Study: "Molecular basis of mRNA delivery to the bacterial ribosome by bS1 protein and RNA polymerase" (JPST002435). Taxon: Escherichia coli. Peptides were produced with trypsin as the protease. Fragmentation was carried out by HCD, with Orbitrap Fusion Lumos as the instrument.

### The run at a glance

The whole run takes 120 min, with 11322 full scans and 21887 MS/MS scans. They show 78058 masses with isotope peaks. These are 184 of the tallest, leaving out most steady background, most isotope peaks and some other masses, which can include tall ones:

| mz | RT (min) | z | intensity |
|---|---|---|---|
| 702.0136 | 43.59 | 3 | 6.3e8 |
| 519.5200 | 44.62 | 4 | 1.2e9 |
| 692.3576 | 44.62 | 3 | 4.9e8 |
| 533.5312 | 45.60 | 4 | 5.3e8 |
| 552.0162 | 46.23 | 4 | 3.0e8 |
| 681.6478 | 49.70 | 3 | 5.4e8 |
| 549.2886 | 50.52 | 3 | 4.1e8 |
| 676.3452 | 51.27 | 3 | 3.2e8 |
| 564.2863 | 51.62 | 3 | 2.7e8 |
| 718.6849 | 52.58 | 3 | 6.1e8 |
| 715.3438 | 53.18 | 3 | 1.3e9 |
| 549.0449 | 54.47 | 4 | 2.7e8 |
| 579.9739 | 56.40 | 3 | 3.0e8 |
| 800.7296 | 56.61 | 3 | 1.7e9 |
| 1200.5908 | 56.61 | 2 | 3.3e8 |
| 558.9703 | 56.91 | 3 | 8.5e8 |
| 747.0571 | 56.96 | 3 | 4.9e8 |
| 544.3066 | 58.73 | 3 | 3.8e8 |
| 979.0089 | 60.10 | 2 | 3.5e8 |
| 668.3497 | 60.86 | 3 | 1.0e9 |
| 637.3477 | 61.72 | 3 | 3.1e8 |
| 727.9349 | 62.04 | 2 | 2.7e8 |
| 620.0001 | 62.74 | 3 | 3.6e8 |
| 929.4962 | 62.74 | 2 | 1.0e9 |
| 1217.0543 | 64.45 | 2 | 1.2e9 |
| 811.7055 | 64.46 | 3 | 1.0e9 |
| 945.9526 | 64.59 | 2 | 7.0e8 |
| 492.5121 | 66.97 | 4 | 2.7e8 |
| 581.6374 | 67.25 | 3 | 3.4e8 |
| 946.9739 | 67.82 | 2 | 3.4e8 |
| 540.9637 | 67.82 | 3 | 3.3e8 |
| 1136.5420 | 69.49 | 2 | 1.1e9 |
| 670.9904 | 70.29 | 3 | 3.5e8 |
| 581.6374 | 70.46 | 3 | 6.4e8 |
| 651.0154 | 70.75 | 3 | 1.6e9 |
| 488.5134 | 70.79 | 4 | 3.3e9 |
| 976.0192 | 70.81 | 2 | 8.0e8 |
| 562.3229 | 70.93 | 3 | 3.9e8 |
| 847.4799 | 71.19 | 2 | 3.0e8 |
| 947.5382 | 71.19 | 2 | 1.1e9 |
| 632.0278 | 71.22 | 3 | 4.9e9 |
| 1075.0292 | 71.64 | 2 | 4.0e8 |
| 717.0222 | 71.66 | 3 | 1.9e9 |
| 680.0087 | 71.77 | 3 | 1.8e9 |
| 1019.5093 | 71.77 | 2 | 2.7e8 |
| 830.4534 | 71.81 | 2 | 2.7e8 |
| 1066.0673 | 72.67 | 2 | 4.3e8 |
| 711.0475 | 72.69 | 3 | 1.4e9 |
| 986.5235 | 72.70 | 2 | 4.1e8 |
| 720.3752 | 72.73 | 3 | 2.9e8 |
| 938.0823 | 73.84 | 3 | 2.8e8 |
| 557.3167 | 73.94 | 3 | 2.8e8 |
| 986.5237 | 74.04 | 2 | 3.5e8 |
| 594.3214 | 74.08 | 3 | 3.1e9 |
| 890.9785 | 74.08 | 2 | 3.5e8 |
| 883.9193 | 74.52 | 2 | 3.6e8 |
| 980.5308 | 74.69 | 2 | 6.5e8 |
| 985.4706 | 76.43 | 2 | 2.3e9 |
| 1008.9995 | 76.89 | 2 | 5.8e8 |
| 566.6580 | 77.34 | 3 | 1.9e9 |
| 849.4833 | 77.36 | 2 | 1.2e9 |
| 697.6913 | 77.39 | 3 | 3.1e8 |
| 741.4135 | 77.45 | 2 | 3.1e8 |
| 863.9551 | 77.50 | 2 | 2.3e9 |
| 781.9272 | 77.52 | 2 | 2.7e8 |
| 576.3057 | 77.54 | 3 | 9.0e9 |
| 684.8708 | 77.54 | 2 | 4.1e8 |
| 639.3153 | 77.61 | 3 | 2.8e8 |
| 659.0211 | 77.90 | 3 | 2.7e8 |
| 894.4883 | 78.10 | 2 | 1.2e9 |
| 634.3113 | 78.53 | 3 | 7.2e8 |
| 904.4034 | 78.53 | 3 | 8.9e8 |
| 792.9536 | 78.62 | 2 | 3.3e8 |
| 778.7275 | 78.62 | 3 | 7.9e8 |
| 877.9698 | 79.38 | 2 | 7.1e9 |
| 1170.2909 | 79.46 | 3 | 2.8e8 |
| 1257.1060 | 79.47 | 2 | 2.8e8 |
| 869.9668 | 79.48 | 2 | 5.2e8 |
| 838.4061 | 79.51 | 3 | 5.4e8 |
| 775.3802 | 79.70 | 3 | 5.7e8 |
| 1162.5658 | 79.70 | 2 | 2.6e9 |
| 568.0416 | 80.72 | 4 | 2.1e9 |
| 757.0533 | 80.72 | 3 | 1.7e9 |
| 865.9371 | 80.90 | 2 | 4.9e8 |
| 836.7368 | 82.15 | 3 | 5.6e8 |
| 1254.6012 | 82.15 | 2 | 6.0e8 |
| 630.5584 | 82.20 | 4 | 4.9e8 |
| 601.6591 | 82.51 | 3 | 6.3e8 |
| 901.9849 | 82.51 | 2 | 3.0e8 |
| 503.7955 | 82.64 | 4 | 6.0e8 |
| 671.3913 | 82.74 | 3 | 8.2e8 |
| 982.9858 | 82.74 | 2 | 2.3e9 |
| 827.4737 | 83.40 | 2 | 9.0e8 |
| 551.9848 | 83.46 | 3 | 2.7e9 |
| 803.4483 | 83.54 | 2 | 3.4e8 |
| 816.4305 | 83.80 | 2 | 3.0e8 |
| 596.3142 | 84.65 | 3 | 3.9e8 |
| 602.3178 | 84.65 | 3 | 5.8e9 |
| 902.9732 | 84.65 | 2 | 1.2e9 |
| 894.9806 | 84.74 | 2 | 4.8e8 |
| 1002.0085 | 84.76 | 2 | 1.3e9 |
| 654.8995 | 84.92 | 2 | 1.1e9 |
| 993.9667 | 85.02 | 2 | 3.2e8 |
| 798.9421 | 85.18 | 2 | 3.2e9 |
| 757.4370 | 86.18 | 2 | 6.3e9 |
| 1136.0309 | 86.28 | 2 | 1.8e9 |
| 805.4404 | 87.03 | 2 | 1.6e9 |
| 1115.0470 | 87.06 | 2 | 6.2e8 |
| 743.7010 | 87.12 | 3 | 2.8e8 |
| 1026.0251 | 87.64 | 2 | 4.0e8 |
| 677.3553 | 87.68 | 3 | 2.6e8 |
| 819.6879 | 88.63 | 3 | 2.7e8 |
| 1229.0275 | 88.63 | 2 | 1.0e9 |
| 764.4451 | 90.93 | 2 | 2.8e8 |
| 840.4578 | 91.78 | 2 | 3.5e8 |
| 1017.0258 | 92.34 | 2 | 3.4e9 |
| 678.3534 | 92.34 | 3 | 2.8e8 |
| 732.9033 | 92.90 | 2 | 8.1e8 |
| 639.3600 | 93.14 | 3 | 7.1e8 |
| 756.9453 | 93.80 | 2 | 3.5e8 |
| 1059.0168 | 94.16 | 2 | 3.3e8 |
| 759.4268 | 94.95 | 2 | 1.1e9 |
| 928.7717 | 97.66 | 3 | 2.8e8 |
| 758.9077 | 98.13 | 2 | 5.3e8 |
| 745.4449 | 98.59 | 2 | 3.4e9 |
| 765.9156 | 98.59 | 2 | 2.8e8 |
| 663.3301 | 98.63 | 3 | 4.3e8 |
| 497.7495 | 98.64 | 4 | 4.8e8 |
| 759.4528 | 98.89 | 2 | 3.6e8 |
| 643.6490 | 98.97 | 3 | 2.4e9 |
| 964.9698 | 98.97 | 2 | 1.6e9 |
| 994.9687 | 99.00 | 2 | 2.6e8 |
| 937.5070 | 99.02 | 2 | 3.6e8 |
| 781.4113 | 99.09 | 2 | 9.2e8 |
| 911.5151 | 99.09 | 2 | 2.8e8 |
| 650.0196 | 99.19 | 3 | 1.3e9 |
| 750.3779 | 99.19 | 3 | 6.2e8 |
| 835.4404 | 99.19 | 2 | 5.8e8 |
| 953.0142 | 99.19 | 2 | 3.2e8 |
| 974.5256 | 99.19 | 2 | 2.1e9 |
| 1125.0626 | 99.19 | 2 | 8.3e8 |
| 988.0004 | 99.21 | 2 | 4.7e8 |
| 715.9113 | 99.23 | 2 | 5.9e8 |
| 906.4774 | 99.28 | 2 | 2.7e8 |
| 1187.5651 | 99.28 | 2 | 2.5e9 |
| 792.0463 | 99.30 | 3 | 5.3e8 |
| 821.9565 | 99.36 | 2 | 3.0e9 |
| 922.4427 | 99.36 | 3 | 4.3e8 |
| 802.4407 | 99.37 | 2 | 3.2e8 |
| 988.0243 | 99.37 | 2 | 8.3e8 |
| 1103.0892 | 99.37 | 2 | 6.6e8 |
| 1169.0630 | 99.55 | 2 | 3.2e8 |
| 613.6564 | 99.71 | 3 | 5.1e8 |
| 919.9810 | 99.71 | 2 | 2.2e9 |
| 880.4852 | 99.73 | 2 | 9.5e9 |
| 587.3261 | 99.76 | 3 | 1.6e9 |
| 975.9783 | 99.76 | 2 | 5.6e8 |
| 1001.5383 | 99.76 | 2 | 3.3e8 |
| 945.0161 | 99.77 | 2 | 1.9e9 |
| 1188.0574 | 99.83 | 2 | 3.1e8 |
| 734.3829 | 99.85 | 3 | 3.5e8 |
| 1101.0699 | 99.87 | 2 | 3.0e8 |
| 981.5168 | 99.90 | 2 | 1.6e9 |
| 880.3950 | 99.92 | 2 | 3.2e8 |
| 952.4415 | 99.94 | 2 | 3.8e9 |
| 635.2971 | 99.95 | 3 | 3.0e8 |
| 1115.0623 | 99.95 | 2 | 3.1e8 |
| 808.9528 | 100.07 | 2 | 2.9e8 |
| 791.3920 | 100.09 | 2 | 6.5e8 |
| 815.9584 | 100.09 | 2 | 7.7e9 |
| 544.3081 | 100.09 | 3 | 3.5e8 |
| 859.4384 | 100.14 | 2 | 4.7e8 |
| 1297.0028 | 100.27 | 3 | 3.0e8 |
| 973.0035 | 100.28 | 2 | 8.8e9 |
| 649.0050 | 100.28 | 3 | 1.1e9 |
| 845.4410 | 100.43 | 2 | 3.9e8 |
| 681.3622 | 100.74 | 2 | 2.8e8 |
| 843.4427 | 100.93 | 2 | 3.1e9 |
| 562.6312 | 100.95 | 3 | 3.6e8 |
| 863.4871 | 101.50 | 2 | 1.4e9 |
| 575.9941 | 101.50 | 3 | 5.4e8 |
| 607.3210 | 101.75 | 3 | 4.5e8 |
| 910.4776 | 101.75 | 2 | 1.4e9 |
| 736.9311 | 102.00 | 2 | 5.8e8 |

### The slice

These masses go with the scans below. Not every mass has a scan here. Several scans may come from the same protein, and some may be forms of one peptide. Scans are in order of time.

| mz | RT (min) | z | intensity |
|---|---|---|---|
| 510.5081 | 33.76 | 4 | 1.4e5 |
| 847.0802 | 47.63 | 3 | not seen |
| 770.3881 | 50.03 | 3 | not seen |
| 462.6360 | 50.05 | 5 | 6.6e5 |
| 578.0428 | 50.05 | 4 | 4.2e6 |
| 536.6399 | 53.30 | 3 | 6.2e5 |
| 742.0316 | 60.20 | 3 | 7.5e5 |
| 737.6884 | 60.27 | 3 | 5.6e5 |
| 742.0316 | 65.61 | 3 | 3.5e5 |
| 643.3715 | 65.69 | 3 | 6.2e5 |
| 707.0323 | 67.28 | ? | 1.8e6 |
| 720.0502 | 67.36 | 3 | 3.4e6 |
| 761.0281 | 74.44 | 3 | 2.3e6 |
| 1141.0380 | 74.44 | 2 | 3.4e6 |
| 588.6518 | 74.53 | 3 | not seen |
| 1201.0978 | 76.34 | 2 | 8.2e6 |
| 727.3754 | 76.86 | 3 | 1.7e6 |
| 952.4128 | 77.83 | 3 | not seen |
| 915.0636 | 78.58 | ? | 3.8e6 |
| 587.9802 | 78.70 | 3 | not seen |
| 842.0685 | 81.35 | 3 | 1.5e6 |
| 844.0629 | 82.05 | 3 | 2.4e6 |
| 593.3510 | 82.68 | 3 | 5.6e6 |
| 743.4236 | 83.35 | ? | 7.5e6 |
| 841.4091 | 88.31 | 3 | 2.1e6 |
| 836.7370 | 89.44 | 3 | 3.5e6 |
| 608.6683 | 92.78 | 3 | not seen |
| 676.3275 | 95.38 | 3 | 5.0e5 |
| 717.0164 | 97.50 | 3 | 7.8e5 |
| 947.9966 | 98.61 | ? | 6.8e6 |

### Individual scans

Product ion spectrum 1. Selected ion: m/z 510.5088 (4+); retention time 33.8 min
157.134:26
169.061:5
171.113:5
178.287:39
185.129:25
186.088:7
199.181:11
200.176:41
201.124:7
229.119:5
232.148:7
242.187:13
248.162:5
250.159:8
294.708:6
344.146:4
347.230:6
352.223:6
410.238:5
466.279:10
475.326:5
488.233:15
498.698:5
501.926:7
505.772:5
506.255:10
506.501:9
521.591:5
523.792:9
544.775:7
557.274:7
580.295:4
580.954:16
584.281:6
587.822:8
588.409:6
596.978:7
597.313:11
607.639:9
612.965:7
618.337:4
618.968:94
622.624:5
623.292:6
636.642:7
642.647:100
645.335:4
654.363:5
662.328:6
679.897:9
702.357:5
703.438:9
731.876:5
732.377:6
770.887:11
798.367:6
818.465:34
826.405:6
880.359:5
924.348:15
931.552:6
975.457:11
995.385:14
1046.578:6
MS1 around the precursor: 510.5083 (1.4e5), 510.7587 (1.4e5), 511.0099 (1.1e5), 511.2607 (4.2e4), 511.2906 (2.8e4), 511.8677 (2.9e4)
Marked peaks: 248.162 y2 | 347.230 y3 | 475.326 y4 | 588.409 y5 | 294.708 y5++ | 703.438 y6 | 352.223 y6++ | 818.465 y7 | 931.552 y8 | 466.279 y8++ | 1046.578 y9 | 523.792 y9++ | 587.822 y11++ | 645.335 y12++ | 702.357 y13++ | 770.887 y14++ | 557.274 y15+++ | 580.954 y16+++ | 618.968 y17+++ | 642.647 y18+++ | 185.129 b2 | 826.405 y15-H2O++ | 157.134 a2 | 506.255 precursor-NH3++++ | 186.088 int(AN) | 201.124 int(VT) | 229.119 int(DI) | 242.187 int(LK) | 344.146 int(DID) | 506.501 precursor-NH3++++ iso1
What it could be:
1) IANAEHNDGADIDDLKVTK	0.99
Protein: Large ribosomal subunit protein uL22 (rplV, P61177)

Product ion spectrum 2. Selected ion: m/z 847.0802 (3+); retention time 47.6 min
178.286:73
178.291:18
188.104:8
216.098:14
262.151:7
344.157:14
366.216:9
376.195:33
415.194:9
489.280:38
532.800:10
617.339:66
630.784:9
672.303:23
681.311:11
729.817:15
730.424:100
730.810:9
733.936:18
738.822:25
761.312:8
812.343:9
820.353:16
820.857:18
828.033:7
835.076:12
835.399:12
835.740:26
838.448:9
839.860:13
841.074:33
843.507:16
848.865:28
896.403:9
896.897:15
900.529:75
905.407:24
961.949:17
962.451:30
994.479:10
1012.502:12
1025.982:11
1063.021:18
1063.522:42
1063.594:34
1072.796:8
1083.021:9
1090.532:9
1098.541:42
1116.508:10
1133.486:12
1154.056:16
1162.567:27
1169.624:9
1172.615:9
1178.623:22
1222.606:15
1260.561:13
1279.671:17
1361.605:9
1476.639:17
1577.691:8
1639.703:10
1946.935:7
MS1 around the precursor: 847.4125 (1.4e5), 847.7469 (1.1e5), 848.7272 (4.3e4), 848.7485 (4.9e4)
Marked peaks: 262.151 y2 | 376.195 y3 | 489.280 y4 | 617.339 y5 | 730.424 y6 | 843.507 y7 | 900.529 y8 | 1063.594 y9 | 1178.623 y10 | 1279.671 y11 | 1012.502 y18++ | 1063.021 y19++ | 1098.541 y20++ | 1162.567 y21++ | 216.098 b2 | 344.157 b3 | 415.194 b4 | 1116.508 b10 | 1260.561 b12 | 630.784 b12++ | 1361.605 b13 | 681.311 b13++ | 1476.639 b14 | 738.822 b14++ | 1639.703 b15 | 820.353 b15++ | 848.865 b16++ | 905.407 b17++ | 961.949 b18++ | 1025.982 b19++ | 1154.056 y21-NH3++ | 672.303 b13-H2O++ | 729.817 b14-H2O++ | 839.860 b16-H2O++ | 896.403 b17-H2O++ | 896.897 b17-NH3++ | 188.104 a2 | 841.074 precursor-H2O+++ | 820.857 b15++ iso1 | 962.451 b18++ iso1 | 1063.522 y19++ iso1
What it could be:
1) NTQATNRNTDGSTDYGILQINSR	0.99
Protein: Lysozyme C (LYZ, P00698, Gallus gallus), a common contaminant

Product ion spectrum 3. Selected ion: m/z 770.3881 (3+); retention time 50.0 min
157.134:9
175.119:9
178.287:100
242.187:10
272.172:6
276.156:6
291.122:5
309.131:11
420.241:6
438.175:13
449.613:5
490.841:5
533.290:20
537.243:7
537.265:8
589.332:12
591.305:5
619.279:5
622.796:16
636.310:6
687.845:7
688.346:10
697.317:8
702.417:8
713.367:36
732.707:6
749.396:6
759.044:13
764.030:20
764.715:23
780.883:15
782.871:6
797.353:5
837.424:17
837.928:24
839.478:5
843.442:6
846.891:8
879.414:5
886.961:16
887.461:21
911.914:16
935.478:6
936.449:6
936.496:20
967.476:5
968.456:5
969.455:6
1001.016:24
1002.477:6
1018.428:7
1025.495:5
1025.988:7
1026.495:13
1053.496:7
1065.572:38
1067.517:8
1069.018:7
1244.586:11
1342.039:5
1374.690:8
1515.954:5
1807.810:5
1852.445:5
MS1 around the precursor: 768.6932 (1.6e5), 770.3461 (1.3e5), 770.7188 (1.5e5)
Marked peaks: 175.119 y1 | 589.332 y5 | 702.417 y6 | 839.478 y7 | 420.241 y7++ | 1065.572 y9 | 533.290 y9++ | 1374.690 y12 | 687.845 y12++ | 780.883 y13++ | 837.424 y14++ | 886.961 y15++ | 936.496 y16++ | 1001.016 y17++ | 713.367 y18+++ | 309.131 b3 | 438.175 b4 | 537.243 b5 | 636.310 b6 | 749.396 b7 | 935.478 b8 | 1244.586 b11 | 622.796 b11++ | 291.122 b3-H2O | 619.279 b6-NH3 | 764.715 precursor-NH3+++ | 688.346 y12++ iso1 | 837.928 y14++ iso1 | 887.461 y15++ iso1
What it could be:
1) NGHEVVLWGHDPEHIATLER	0.99
Protein: Glycerol-3-phosphate dehydrogenase [NAD(P)+] (gpsA, P0A6S9)

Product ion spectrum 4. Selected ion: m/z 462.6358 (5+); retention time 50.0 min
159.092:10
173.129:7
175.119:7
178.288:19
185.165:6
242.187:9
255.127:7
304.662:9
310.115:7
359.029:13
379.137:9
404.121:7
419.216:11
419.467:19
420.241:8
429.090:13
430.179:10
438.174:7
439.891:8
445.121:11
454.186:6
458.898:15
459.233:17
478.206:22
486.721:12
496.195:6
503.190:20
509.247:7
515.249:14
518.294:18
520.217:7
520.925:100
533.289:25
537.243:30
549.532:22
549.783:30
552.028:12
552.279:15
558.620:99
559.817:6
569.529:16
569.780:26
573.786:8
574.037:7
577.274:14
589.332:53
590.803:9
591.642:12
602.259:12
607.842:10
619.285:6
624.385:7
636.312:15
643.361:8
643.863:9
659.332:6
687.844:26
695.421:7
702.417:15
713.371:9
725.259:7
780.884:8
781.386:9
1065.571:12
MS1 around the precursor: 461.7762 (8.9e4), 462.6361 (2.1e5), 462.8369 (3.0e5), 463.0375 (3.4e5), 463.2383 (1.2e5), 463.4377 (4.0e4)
The same neutral mass as scan 3, in a different charge state and at about the same time. The peaks in common include that scan's y5, y6, y7++, y9, y9++, y12++, y13++ and y18+++.
Marked peaks: 175.119 y1 | 518.294 y4 | 589.332 y5 | 702.417 y6 | 420.241 y7++ | 1065.571 y9 | 533.289 y9++ | 590.803 y10++ | 659.332 y11++ | 439.891 y11+++ | 687.844 y12++ | 458.898 y12+++ | 780.884 y13++ | 520.925 y13+++ | 558.620 y14+++ | 591.642 y15+++ | 713.371 y18+++ | 438.174 b4 | 537.243 b5 | 636.312 b6 | 520.217 b5-NH3 | 619.285 b6-NH3 | 509.247 a5 | 459.233 precursor-NH3^5 | 310.115 int(GHD) | 496.195 int(WGHD) | 159.092 immonium W | 781.386 y13++ iso1
What it could be:
1) NGHEVVLWGHDPEHIATLER	0.99
Protein: Glycerol-3-phosphate dehydrogenase [NAD(P)+] (gpsA, P0A6S9)

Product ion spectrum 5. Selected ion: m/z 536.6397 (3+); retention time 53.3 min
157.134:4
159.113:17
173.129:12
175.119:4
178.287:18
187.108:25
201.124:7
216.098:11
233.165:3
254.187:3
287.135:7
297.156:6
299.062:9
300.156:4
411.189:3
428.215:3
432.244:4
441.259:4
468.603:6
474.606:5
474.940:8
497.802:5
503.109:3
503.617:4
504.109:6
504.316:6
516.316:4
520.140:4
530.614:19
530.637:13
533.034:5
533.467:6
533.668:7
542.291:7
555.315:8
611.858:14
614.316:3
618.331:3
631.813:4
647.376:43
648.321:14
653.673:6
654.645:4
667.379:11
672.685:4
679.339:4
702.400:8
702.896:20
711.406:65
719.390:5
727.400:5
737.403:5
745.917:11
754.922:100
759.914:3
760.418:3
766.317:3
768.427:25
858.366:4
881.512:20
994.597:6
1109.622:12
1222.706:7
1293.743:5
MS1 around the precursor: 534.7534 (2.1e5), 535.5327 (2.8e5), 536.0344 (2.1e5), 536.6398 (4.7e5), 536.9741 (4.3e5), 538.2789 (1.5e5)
Marked peaks: 504.316 y4 | 667.379 y5 | 768.427 y6 | 881.512 y7 | 441.259 y7++ | 994.597 y8 | 497.802 y8++ | 1109.622 y9 | 555.315 y9++ | 1222.706 y10 | 611.858 y10++ | 1293.743 y11 | 647.376 y11++ | 711.406 y12++ | 474.606 y12+++ | 754.922 y13++ | 503.617 y13+++ | 187.108 b2 | 614.316 b6 | 727.400 b7 | 702.400 y12-H2O++ | 702.896 y12-NH3++ | 745.917 y13-H2O++ | 297.156 b3-H2O | 159.113 a2 | 530.637 precursor-H2O+++ | 216.098 int(SQ) | 287.135 int(SQA) | 300.156 int(ALD) | 428.215 int(QALD) | 474.940 y12+++ iso1
What it could be:
1) VSQALDILTYTNK(me)K	0.80
2) VSQALDILTYTNKK(me)	0.05
The doubt is over which residue is modified.
Protein: Large ribosomal subunit protein uL22 (rplV, P61177)

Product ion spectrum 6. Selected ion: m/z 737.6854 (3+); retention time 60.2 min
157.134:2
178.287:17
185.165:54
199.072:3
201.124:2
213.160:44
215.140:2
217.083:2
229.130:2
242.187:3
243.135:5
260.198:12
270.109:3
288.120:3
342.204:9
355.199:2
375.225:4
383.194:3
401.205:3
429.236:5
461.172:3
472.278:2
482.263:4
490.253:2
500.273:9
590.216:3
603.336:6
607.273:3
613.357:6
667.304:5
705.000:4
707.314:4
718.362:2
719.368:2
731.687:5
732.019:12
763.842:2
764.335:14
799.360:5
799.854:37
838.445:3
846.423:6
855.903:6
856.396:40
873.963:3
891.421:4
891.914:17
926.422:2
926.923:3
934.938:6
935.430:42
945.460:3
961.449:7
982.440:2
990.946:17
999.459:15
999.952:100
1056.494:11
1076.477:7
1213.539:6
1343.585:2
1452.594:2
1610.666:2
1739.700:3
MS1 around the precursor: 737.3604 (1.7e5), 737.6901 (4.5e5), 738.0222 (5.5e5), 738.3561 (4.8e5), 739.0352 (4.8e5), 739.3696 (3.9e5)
Marked peaks: 260.198 y2 | 375.225 y3 | 490.253 y4 | 603.336 y5 | 718.362 y6 | 846.423 y8 | 961.449 y9 | 1076.477 y10 | 1213.539 y11 | 607.273 y11++ | 707.314 y13++ | 764.335 y14++ | 799.854 y15++ | 856.396 y16++ | 891.914 y17++ | 935.430 y18++ | 999.952 y19++ | 1056.494 y20++ | 213.160 b2 | 342.204 b3 | 429.236 b4 | 500.273 b5 | 613.357 b6 | 242.187 y2-H2O | 926.422 y18-H2O++ | 926.923 y18-NH3++ | 990.946 y19-H2O++ | 482.263 b5-H2O | 185.165 a2 | 472.278 a5 | 731.687 precursor-H2O+++ | 732.019 precursor-NH3+++ | 199.072 int(ES-H2O) | 215.140 int(LE-CO) | 217.083 int(ES) | 243.135 int(LE) | 270.109 int(ESA-H2O) | 288.120 int(ESA) | 401.205 int(LESA)
What it could be:
1) VLESAIANAEHN(deam)DGADIDDLK	0.99
Protein: Large ribosomal subunit protein uL22 (rplV, P61177)

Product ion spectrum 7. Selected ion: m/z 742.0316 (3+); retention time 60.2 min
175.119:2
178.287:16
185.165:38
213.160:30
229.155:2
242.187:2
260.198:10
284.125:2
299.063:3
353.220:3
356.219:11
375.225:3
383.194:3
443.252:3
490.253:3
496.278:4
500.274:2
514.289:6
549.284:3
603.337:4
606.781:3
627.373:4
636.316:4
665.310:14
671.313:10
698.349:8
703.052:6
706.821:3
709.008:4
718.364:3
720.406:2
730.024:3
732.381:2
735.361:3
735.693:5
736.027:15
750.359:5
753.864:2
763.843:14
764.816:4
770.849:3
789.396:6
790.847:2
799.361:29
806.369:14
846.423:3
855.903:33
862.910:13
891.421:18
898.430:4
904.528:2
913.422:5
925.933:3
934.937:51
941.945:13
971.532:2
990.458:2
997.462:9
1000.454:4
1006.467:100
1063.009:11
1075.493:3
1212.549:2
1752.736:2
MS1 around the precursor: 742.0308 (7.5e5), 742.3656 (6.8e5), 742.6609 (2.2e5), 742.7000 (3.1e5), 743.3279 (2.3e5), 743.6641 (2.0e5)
Relative to scan 6, the neutral mass is about 13.04 Da heavier. Shared peaks include scan 6's b2, y2, y3, y4, y5, y6 and y8. Moved by the same mass, divided by the ion's charge: scan 6's y19++ to 1006.467, y20++ to 1063.009.
Marked peaks: 260.198 y2 | 375.225 y3 | 490.253 y4 | 603.337 y5 | 718.364 y6 | 789.396 y7 | 846.423 y8 | 1075.493 y10 | 1212.549 y11 | 606.781 y11++ | 706.821 y13++ | 763.843 y14++ | 799.361 y15++ | 855.903 y16++ | 891.421 y17++ | 934.937 y18++ | 1006.467 y19++ | 671.313 y19+++ | 1063.009 y20++ | 709.008 y20+++ | 213.160 b2 | 356.219 b3 | 443.252 b4 | 514.289 b5 | 627.373 b6 | 753.864 b15++ | 242.187 y2-H2O | 790.847 y15-NH3++ | 925.933 y18-H2O++ | 997.462 y19-H2O++ | 496.278 b5-H2O | 185.165 a2 | 736.027 precursor-H2O+++
What it could be:
1) VLE(me)SAIANAEHNDGADIDDLK	0.90
Protein: Large ribosomal subunit protein uL22 (rplV, P61177)

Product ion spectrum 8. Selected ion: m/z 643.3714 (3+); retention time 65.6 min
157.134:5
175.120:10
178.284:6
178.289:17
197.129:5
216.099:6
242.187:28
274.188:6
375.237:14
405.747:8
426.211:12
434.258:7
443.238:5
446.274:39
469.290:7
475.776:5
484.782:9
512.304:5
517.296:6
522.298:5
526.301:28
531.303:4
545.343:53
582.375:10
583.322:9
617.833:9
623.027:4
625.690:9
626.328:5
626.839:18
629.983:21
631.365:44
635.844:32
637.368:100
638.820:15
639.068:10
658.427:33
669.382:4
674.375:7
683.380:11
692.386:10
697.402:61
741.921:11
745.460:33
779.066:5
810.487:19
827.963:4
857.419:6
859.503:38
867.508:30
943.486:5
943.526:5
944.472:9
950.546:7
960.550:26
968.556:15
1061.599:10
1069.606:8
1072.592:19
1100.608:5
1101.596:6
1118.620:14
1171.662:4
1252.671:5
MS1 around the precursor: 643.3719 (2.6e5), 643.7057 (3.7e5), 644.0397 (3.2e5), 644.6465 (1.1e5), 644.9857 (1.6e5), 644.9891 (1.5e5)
Marked peaks: 175.120 y1 | 274.188 y2 | 375.237 y3 | 446.274 y4 | 545.343 y5 | 658.427 y6 | 745.460 y7 | 859.503 y8 | 960.550 y9 | 1061.599 y10 | 531.303 y10++ | 1118.620 y11 | 469.290 b5 | 582.375 b6 | 697.402 b7 | 810.487 b8 | 405.747 b8++ | 867.508 b9 | 434.258 b9++ | 968.556 b10 | 484.782 b10++ | 1069.606 b11 | 635.844 b13++ | 692.386 b14++ | 741.921 b15++ | 827.963 b17++ | 943.526 y9-NH3 | 522.298 y10-H2O++ | 1100.608 y11-H2O | 1101.596 y11-NH3 | 950.546 b10-H2O | 475.776 b10-H2O++ | 526.301 b11-H2O++ | 583.322 b12-H2O++ | 1252.671 b13-H2O | 626.839 b13-H2O++ | 683.380 b14-H2O++ | 637.368 precursor-H2O+++ | 216.099 int(TN)
What it could be:
1) RLAAGIDLGTTNSLVATVR	0.99
Protein: Chaperone protein HscA (hscA, P0A6Z2)

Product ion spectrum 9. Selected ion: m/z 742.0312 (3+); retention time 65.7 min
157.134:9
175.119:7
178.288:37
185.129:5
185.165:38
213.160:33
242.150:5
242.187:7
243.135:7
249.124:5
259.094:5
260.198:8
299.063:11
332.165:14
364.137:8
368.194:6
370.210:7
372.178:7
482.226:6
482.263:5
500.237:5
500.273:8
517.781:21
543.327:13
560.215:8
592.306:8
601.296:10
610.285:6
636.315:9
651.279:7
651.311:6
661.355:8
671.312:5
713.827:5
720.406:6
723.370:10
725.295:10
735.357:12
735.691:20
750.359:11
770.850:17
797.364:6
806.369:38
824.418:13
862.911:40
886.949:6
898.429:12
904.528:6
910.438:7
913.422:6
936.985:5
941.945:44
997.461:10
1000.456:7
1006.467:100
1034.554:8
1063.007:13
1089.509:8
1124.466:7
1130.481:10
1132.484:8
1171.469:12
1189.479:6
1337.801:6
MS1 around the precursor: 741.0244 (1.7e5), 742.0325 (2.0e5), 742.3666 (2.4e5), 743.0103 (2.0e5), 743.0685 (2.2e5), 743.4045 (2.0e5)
Marked peaks: -
What it could be: no peptide assigned

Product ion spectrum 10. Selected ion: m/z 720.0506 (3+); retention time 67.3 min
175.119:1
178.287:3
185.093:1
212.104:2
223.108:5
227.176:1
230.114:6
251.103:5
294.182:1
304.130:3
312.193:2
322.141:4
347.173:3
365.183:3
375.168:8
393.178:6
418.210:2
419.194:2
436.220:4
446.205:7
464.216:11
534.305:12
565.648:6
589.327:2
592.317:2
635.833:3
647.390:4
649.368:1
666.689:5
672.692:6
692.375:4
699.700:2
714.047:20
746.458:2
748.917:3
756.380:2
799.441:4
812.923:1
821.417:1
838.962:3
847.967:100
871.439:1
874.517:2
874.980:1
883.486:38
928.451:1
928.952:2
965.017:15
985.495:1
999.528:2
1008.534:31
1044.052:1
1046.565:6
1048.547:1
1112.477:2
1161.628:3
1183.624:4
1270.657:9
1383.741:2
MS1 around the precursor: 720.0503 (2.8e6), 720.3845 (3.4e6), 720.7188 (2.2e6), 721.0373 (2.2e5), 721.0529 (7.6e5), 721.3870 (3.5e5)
Marked peaks: 175.119 y1 | 534.305 y4 | 647.390 y5 | 746.458 y6 | 874.517 y7 | 1046.565 y9 | 1183.624 y10 | 592.317 y10++ | 1270.657 y11 | 635.833 y11++ | 1383.741 y12 | 692.375 y12++ | 748.917 y13++ | 799.441 y14++ | 847.967 y15++ | 883.486 y16++ | 965.017 y17++ | 1008.534 y18++ | 672.692 y18+++ | 1044.052 y19++ | 230.114 b3 | 393.178 b4 | 464.216 b5 | 756.380 b15++ | 812.923 b16++ | 838.962 y15-H2O++ | 874.980 y16-NH3++ | 999.528 y18-H2O++ | 212.104 b3-H2O | 375.168 b4-H2O | 446.205 b5-H2O | 365.183 a4 | 436.220 a5 | 714.047 precursor-H2O+++ | 223.108 int(SY-CO) | 227.176 int(LI) | 251.103 int(SY) | 294.182 int(PTL-H2O) | 304.130 int(ASY-H2O) | 312.193 int(PTL) | 322.141 int(ASY) | 419.194 int(SYAP) | 649.368 int(PTLISH)
What it could be:
1) AASYAPTLISHGDQVLPYVR	0.99
Protein: Transcriptional regulatory protein BaeR (baeR, P69228)

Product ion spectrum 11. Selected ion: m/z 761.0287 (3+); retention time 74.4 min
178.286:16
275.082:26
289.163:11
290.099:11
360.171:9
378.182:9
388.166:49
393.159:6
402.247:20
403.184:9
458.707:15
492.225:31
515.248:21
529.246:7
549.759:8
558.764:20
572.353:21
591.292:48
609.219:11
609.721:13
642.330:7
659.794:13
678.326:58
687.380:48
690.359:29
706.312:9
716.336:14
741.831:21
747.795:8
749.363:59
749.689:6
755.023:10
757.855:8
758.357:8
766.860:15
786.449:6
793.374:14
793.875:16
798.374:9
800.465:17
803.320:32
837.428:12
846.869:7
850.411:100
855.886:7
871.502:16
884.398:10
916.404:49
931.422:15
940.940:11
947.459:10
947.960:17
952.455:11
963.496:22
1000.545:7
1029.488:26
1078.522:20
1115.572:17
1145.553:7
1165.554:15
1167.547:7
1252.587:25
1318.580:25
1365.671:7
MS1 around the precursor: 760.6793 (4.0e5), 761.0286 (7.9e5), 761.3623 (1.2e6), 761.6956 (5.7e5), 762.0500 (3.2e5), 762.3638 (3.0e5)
Marked peaks: 378.182 y3 | 492.225 y4 | 591.292 y5 | 678.326 y6 | 749.363 y7 | 850.411 y8 | 963.496 y9 | 1078.522 y10 | 1165.554 y11 | 1252.587 y12 | 1365.671 y13 | 947.459 y18++ | 275.082 b2 | 388.166 b3 | 803.320 b7 | 916.404 b8 | 1029.488 b9 | 1318.580 b12 | 360.171 a3 | 755.023 precursor-H2O+++ | 290.099 int(SSD) | 403.184 int(LSSD) | 529.246 int(PC(cam)SAL) | 642.330 int(PC(cam)SALL) | 947.960 y18++ iso1
What it could be:
1) C(cam)NIPC(cam)SALLSSDITASVNC(cam)AK	0.99
Protein: Lysozyme C (LYZ, P00698, Gallus gallus), a common contaminant

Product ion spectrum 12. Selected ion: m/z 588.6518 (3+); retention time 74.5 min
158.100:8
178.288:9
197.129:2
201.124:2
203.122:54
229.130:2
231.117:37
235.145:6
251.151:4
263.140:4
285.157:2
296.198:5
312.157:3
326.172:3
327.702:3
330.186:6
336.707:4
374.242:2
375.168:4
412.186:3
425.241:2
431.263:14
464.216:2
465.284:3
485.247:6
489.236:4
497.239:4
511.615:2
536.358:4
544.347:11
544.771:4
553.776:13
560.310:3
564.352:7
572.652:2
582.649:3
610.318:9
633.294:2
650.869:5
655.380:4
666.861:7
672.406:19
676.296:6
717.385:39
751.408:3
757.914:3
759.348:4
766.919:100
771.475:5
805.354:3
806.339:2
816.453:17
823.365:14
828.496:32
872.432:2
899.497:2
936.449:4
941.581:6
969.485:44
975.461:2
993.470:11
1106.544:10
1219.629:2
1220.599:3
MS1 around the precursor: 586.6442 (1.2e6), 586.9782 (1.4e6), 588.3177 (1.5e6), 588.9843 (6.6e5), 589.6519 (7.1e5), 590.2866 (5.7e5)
Marked peaks: 374.242 y4 | 431.263 y5 | 544.347 y6 | 672.406 y7 | 336.707 y7++ | 771.475 y8 | 828.496 y9 | 941.581 y10 | 650.869 y13++ | 751.408 y15++ | 263.140 b2 | 464.216 b4 | 676.296 b6 | 823.365 b7 | 936.449 b8 | 993.470 b9 | 1220.599 b11 | 655.380 y7-NH3 | 805.354 b7-H2O | 806.339 b7-NH3 | 975.461 b9-H2O | 235.145 a2 | 582.649 precursor-H2O+++ | 285.157 int(GVQ)
What it could be:
1) VYSNPDFIGVQLGGAVK	0.99
Protein: Glycerol-3-phosphate dehydrogenase [NAD(P)+] (gpsA, P0A6S9)

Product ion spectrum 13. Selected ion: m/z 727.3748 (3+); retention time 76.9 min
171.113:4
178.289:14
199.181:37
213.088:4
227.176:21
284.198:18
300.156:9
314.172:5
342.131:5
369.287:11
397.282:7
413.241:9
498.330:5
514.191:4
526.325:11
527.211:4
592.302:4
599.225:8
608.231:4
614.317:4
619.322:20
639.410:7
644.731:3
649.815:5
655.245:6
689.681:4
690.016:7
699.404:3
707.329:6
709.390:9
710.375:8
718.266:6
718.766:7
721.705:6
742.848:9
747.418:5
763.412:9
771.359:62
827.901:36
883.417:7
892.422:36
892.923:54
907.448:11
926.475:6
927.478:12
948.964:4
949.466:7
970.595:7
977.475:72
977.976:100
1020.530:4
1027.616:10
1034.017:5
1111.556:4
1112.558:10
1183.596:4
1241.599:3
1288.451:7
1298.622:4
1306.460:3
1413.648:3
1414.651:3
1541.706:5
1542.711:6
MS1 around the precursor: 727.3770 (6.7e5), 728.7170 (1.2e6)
Marked peaks: 619.322 y5 | 747.418 y6 | 907.448 y7 | 1020.530 y8 | 1183.596 y9 | 592.302 y9++ | 1298.622 y10 | 649.815 y10++ | 1413.648 y11 | 707.329 y11++ | 742.848 y12++ | 1541.706 y13 | 771.359 y13++ | 827.901 y14++ | 892.422 y15++ | 948.964 y16++ | 977.475 y17++ | 1034.017 y18++ | 689.681 y18+++ | 227.176 b2 | 284.198 b3 | 397.282 b4 | 526.325 b5 | 639.410 b6 | 883.417 y15-H2O++ | 199.181 a2 | 369.287 a4 | 498.330 a5 | 721.705 precursor-NH3+++ | 171.113 int(LG) | 300.156 int(GLE) | 413.241 int(LGLE) | 690.016 y18+++ iso1 | 892.923 y15++ iso1 | 949.466 y16++ iso1 | 977.976 y17++ iso1 | 1414.651 y11 iso1 | 1542.711 y13 iso1
What it could be:
1) LLGLEIGADDYIC(cam)KPYSPR	0.99
Protein: Transcriptional regulatory protein BaeR (baeR, P69228)

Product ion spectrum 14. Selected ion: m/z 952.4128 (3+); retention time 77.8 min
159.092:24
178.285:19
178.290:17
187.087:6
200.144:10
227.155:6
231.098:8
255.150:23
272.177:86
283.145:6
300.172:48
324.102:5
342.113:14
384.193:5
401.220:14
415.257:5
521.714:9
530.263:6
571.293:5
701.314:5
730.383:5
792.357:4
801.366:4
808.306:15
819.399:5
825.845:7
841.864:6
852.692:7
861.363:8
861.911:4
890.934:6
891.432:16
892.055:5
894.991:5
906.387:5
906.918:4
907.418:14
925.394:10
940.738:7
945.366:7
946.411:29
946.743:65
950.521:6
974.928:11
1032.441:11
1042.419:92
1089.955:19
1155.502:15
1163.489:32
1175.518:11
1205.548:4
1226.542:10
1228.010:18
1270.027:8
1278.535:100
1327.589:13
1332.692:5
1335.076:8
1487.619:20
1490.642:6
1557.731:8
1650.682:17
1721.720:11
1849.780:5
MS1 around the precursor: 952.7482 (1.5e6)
Marked peaks: 342.113 y2 | 808.306 y8 | 945.366 y9 | 1042.419 y10 | 521.714 y10++ | 1155.502 y11 | 1226.542 y12 | 1327.589 y13 | 1487.619 y14 | 1650.682 y15 | 825.845 y15++ | 1721.720 y16 | 861.363 y16++ | 1849.780 y17 | 925.394 y17++ | 974.928 y18++ | 1032.441 y19++ | 1089.955 y20++ | 1163.489 y21++ | 1228.010 y22++ | 1278.535 y23++ | 852.692 y23+++ | 1335.076 y24++ | 300.172 b2 | 401.220 b3 | 530.263 b4 | 792.357 b6 | 1205.548 b10 | 324.102 y2-H2O | 1270.027 y23-NH3++ | 272.177 a2 | 946.411 precursor-H2O+++ | 946.743 precursor-NH3+++ | 231.098 int(TE) | 159.092 immonium W
What it could be:
1) WLTEFDDVQAYC(cam)TALPHHGGSGAC(cam)Y	0.99
Protein: Probable DNA endonuclease SmrA (smrA, P76053)

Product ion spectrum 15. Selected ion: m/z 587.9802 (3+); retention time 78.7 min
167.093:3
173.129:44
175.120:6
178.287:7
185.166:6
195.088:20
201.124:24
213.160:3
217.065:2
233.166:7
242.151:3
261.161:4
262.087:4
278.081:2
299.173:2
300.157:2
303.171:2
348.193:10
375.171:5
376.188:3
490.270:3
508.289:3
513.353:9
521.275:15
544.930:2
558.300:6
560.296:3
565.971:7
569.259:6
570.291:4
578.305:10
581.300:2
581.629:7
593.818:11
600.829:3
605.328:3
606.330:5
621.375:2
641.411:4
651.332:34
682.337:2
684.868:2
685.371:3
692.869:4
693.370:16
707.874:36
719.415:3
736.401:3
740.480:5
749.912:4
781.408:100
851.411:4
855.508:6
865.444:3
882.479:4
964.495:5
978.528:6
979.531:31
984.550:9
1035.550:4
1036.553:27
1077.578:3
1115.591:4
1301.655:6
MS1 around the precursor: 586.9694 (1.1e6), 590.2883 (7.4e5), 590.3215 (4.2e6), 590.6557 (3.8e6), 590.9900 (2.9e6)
Marked peaks: 175.120 y1 | 513.353 y4 | 641.411 y5 | 740.480 y6 | 855.508 y7 | 984.550 y8 | 1115.591 y9 | 558.300 y9++ | 593.818 y10++ | 1301.655 y11 | 651.332 y11++ | 707.874 y12++ | 781.408 y13++ | 521.275 y13+++ | 201.124 b2 | 348.193 b3 | 173.129 a2 | 233.166 int(LF-CO) | 261.161 int(LF) | 300.157 int(LDA) | 376.188 int(FLD)
What it could be:
1) SLFLDAMEDVQPLKR	0.99
Protein: Probable DNA endonuclease SmrA (smrA, P76053)

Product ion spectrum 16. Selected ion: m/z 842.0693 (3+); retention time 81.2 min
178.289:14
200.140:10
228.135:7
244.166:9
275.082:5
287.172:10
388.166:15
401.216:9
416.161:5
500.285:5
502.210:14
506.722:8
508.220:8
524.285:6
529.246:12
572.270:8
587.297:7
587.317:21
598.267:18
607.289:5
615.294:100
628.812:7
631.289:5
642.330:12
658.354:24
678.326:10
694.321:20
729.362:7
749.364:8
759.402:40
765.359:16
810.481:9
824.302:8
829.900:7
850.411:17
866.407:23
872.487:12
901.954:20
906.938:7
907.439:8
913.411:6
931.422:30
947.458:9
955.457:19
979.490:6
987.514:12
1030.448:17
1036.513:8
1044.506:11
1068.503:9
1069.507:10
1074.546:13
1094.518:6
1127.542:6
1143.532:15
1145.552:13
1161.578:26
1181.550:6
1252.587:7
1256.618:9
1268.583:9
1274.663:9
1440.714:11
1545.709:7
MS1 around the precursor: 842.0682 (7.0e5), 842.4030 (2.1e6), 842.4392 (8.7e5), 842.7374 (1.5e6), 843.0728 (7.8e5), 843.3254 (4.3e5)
Marked peaks: -
What it could be: no peptide assigned

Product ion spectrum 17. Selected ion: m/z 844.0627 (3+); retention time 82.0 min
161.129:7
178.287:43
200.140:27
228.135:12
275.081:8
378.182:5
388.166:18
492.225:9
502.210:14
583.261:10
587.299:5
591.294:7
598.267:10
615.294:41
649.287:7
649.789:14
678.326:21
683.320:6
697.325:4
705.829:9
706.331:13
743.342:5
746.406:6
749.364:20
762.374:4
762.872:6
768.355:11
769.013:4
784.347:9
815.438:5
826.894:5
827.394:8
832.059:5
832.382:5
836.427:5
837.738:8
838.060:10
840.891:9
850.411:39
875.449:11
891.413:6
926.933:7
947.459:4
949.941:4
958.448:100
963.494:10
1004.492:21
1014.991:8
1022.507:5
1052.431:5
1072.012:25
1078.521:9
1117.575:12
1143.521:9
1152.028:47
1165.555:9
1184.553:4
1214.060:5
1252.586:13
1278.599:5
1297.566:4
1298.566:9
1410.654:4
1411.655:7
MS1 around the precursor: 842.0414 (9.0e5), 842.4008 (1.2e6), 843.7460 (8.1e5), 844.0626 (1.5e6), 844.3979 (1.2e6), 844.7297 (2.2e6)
Marked peaks: -
What it could be: unknown

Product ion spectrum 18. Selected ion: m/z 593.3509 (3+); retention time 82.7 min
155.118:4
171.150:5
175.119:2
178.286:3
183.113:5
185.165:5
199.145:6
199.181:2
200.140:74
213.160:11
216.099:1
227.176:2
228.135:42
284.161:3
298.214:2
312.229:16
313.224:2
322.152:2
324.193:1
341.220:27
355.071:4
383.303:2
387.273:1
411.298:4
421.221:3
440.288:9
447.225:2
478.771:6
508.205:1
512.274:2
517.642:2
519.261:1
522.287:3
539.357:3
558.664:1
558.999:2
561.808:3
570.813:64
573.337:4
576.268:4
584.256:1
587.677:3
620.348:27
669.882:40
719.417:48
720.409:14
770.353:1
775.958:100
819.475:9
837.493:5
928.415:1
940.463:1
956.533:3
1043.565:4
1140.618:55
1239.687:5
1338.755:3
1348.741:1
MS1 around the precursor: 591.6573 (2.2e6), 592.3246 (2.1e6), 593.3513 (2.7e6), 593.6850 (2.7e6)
Marked peaks: 175.119 y1 | 387.273 y3 | 573.337 y5 | 720.409 y6 | 819.475 y7 | 956.533 y8 | 478.771 y8++ | 1043.565 y9 | 522.287 y9++ | 1140.618 y10 | 570.813 y10++ | 1239.687 y11 | 620.348 y11++ | 1338.755 y12 | 669.882 y12++ | 719.417 y13++ | 775.958 y14++ | 517.642 y14+++ | 228.135 b2 | 341.220 b3 | 440.288 b4 | 539.357 b5 | 561.808 y10-H2O++ | 324.193 b3-NH3 | 200.140 a2 | 313.224 a3 | 587.677 precursor-NH3+++ | 171.150 int(VV-CO) | 185.165 int(LV-CO) | 199.145 int(VV) | 199.181 int(IL-CO) | 213.160 int(LV) | 227.176 int(IL) | 284.161 int(VPS) | 298.214 int(VVV) | 312.229 int(LVV) | 322.152 int(PSH) | 411.298 int(LVVV) | 421.221 int(VPSH)
What it could be:
1) NILVVVPSHVFGEVLR	0.99
Protein: Glycerol-3-phosphate dehydrogenase [NAD(P)+] (gpsA, P0A6S9)

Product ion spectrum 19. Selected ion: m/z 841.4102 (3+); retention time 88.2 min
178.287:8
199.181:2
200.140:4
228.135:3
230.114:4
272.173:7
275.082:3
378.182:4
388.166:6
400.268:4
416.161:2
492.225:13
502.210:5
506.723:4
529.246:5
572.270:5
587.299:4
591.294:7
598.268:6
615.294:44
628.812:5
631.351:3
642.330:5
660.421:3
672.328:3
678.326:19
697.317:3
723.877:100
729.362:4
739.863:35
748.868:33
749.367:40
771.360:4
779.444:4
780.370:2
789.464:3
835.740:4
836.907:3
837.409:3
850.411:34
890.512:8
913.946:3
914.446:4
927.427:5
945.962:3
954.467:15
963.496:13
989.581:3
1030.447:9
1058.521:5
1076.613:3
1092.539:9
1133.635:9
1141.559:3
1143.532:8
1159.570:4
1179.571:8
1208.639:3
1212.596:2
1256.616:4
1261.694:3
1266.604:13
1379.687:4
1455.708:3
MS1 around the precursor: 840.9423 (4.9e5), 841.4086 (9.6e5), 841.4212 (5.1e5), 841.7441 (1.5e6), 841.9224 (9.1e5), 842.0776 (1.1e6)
Marked peaks: -
What it could be: unidentified

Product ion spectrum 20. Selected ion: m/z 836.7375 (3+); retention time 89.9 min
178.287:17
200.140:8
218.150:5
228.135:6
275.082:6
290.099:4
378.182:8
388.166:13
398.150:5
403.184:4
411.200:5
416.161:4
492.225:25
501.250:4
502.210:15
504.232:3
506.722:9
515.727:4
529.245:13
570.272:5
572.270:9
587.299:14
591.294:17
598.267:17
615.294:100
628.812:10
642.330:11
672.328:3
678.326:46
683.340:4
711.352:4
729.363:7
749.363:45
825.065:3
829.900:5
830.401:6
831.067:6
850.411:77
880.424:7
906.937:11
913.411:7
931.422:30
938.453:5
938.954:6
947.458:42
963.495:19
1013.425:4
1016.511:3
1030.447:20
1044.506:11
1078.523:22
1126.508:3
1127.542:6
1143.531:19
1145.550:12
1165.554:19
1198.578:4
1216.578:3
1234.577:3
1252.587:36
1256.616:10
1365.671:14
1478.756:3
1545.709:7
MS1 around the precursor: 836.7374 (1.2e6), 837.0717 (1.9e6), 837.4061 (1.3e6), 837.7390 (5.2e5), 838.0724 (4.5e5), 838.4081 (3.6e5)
Compared with scan 11, the neutral mass is about 227.13 Da heavier. Recurring here: that scan's y7, y8, y9, y10, y11, y12, y13 and y18++. Moved by the same mass: that scan's b2 to 502.210 (b4 here), b3 to 615.294 (b5 here), b7 to 1030.447 (b9 here), b8 to 1143.531 (b10 here), b9 to 1256.616 (b11 here).
Marked peaks: 218.150 y2 | 378.182 y3 | 492.225 y4 | 591.294 y5 | 678.326 y6 | 749.363 y7 | 850.411 y8 | 963.495 y9 | 1078.523 y10 | 1165.554 y11 | 1252.587 y12 | 1365.671 y13 | 683.340 y13++ | 1478.756 y14 | 947.458 y18++ | 228.135 b2 | 388.166 b3 | 502.210 b4 | 615.294 b5 | 1030.447 b9 | 1143.531 b10 | 1256.616 b11 | 1545.709 b14 | 1234.577 y12-H2O | 938.453 y18-H2O++ | 938.954 y18-NH3++ | 598.267 b5-NH3 | 1013.425 b9-NH3 | 1126.508 b10-NH3 | 200.140 a2 | 587.299 a5 | 831.067 precursor-NH3+++ | 275.082 int(C(cam)N) | 290.099 int(SSD) | 403.184 int(LSSD) | 416.161 int(PC(cam)SA) | 501.250 int(LC(cam)NI) | 529.245 int(PC(cam)SAL) | 642.330 int(PC(cam)SALL)
What it could be:
1) NLC(cam)NIPC(cam)SALLSSDITASVNC(cam)AK	0.99
Protein: Lysozyme C (LYZ, P00698, Gallus gallus), a common contaminant

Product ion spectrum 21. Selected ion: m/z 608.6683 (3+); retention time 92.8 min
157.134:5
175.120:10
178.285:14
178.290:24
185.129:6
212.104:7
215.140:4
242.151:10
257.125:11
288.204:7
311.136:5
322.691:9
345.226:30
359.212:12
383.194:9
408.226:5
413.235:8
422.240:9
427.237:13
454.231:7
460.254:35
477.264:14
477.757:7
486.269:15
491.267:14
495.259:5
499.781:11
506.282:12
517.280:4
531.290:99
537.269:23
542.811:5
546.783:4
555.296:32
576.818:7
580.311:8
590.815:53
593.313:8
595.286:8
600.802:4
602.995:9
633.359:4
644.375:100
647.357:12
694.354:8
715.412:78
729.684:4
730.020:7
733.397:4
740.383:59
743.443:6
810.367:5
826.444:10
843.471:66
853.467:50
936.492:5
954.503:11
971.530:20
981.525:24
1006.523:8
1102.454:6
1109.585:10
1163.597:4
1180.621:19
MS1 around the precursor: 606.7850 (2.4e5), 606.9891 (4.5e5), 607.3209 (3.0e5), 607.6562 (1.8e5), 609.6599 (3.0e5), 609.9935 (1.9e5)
Marked peaks: 175.120 y1 | 288.204 y2 | 345.226 y3 | 460.254 y4 | 531.290 y5 | 644.375 y6 | 322.691 y6++ | 715.412 y7 | 843.471 y8 | 422.240 y8++ | 971.530 y9 | 486.269 y9++ | 542.811 y10++ | 733.397 y13++ | 359.212 b3 | 506.282 b4 | 593.313 b5 | 740.383 b6 | 853.467 b7 | 427.237 b7++ | 981.525 b8 | 491.267 b8++ | 1109.585 b9 | 555.296 b9++ | 1180.621 b10 | 590.815 b10++ | 647.357 b11++ | 826.444 y8-NH3 | 413.235 y8-H2O++ | 954.503 y9-NH3 | 477.264 y9-H2O++ | 477.757 y9-NH3++ | 546.783 b9-NH3++ | 1163.597 b10-NH3 | 602.995 precursor-NH3+++ | 157.134 int(AL-CO) | 185.129 int(AL) | 242.151 int(IQ) | 257.125 int(QQ) | 495.259 int(FSFI) | 517.280 int(FIQQ)
What it could be:
1) KMVFSFIQQALADGLR	0.99
Protein: Probable DNA endonuclease SmrA (smrA, P76053)

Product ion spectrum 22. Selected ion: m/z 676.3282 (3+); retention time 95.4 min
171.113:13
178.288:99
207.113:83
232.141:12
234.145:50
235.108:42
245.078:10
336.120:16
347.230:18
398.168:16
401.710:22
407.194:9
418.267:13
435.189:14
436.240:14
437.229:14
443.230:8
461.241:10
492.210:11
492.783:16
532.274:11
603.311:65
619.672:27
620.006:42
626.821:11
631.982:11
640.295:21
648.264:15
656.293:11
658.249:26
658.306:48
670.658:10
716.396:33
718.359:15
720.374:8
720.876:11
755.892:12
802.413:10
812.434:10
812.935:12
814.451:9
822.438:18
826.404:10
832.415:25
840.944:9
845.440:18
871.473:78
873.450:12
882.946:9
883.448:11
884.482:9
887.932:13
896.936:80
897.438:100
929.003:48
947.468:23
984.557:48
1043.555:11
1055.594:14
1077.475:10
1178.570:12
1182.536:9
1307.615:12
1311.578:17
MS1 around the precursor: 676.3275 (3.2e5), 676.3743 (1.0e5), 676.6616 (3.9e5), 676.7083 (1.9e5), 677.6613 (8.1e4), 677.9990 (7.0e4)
Marked peaks: 532.274 y4 | 603.311 y5 | 716.396 y6 | 845.440 y7 | 1178.570 y10 | 1307.615 y11 | 718.359 y12++ | 832.415 y14++ | 896.936 y15++ | 235.108 b2 | 1182.536 b10 | 1311.578 b11 | 656.293 b11++ | 826.404 b14++ | 882.946 b15++ | 947.468 b16++ | 245.078 y2-H2O | 887.932 y15-H2O++ | 207.113 a2 | 670.658 precursor-NH3+++ | 883.448 b15++ iso1 | 897.438 y15++ iso1
What it could be:
1) SFEDIKEFGEEIARLED	0.99
Protein: Transcriptional repressor NrdR (nrdR, P0A8D2)

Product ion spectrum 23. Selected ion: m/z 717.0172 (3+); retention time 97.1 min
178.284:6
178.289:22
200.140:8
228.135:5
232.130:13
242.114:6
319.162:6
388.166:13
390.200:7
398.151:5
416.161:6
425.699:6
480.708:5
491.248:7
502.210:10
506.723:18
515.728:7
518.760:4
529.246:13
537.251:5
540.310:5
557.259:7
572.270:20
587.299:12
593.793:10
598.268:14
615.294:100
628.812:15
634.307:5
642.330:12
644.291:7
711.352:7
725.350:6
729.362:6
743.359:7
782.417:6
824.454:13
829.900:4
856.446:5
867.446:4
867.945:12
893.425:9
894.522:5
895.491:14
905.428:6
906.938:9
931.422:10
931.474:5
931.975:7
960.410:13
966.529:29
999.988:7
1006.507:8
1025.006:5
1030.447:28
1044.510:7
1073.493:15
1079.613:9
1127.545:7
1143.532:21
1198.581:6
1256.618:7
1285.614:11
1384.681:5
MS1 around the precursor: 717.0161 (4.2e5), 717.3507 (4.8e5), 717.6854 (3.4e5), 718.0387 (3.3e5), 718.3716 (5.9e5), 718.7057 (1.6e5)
Compared with scan 20, the neutral mass is about 359.16 Da lighter. Recurring here: that scan's b2, b3, b4, b5, b9, b10 and b11. Shifted by that mass: that scan's y5 to 232.130 (y2 here), y6 to 319.162 (y3 here), y7 to 390.200 (y4 here), y8 to 491.248 (y5 here), y12 to 893.425 (y9 here).
Marked peaks: 232.130 y2 | 319.162 y3 | 390.200 y4 | 491.248 y5 | 893.425 y9 | 1006.507 y10 | 228.135 b2 | 388.166 b3 | 502.210 b4 | 615.294 b5 | 1030.447 b9 | 1143.532 b10 | 1256.618 b11 | 587.299 y6-NH3 | 598.268 b5-NH3 | 200.140 a2 | 416.161 int(PC(cam)SA) | 529.246 int(PC(cam)SAL) | 642.330 int(PC(cam)SALL)
What it could be:
1) NLC(cam)NIPC(cam)SALLSSDITASVN	0.99
Protein: Lysozyme C (LYZ, P00698, Gallus gallus), a common contaminant

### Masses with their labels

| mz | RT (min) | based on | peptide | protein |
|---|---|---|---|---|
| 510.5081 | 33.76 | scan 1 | IANAEHNDGADIDDLKVTK | rplV |
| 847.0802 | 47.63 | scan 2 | NTQATNRNTDGSTDYGILQINSR | LYZ of Gallus gallus, a contaminant |
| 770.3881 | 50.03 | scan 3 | NGHEVVLWGHDPEHIATLER | gpsA |
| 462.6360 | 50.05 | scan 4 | NGHEVVLWGHDPEHIATLER | gpsA |
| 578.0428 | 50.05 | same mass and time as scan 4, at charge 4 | NGHEVVLWGHDPEHIATLER | gpsA |
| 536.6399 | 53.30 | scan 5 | VSQALDILTYTNK(me)K (site uncertain) | rplV |
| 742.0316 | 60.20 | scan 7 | VLE(me)SAIANAEHNDGADIDDLK | rplV |
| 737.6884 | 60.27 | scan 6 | VLESAIANAEHN(deam)DGADIDDLK | rplV |
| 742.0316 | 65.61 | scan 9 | unassigned | - |
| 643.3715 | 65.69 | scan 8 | RLAAGIDLGTTNSLVATVR | hscA |
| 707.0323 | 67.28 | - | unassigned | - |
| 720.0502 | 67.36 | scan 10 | AASYAPTLISHGDQVLPYVR | baeR |
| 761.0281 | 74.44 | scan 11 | C(cam)NIPC(cam)SALLSSDITASVNC(cam)AK | LYZ of Gallus gallus, a contaminant |
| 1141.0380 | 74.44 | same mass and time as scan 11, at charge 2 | C(cam)NIPC(cam)SALLSSDITASVNC(cam)AK | LYZ of Gallus gallus, a contaminant |
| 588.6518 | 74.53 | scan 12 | VYSNPDFIGVQLGGAVK | gpsA |
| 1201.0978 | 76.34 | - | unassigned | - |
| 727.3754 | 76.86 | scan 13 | LLGLEIGADDYIC(cam)KPYSPR | baeR |
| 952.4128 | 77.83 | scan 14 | WLTEFDDVQAYC(cam)TALPHHGGSGAC(cam)Y | smrA |
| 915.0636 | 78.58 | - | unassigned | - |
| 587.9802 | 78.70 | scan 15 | SLFLDAMEDVQPLKR | smrA |
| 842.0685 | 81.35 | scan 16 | unassigned | - |
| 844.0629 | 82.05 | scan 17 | unassigned | - |
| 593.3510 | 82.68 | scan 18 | NILVVVPSHVFGEVLR | gpsA |
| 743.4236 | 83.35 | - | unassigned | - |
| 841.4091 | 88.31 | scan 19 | unassigned | - |
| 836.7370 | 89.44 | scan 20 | NLC(cam)NIPC(cam)SALLSSDITASVNC(cam)AK | LYZ of Gallus gallus, a contaminant |
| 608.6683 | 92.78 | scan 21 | KMVFSFIQQALADGLR | smrA |
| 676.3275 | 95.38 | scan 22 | SFEDIKEFGEEIARLED | nrdR |
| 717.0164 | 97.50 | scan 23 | NLC(cam)NIPC(cam)SALLSSDITASVN | LYZ of Gallus gallus, a contaminant |
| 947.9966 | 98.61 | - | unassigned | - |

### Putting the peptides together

- Scans 1, 5, 6 and 7: 3 peptides of Large ribosomal subunit protein uL22 (rplV, P61177). These scans cover residues 29-42 and 50-73 of its 110 residues.
- Scans 2, 11, 20 and 23: 4 peptides of Lysozyme C (LYZ, P00698, Gallus gallus), a common contaminant. These scans cover residues 57-79 and 92-114 of its 147 residues.
- Scans 3, 4, 12 and 18: 3 peptides of Glycerol-3-phosphate dehydrogenase [NAD(P)+] (gpsA, P0A6S9). These scans cover residues 27-46, 78-93 and 179-195 of its 339 residues.
- Scans 10 and 13: 2 peptides of Transcriptional regulatory protein BaeR (baeR, P69228). These scans cover residues 32-51 and 97-115 of its 240 residues.
- Scans 14, 15 and 21: 3 peptides of Probable DNA endonuclease SmrA (smrA, P76053). These scans cover residues 7-21, 100-115 and 141-165 of its 187 residues.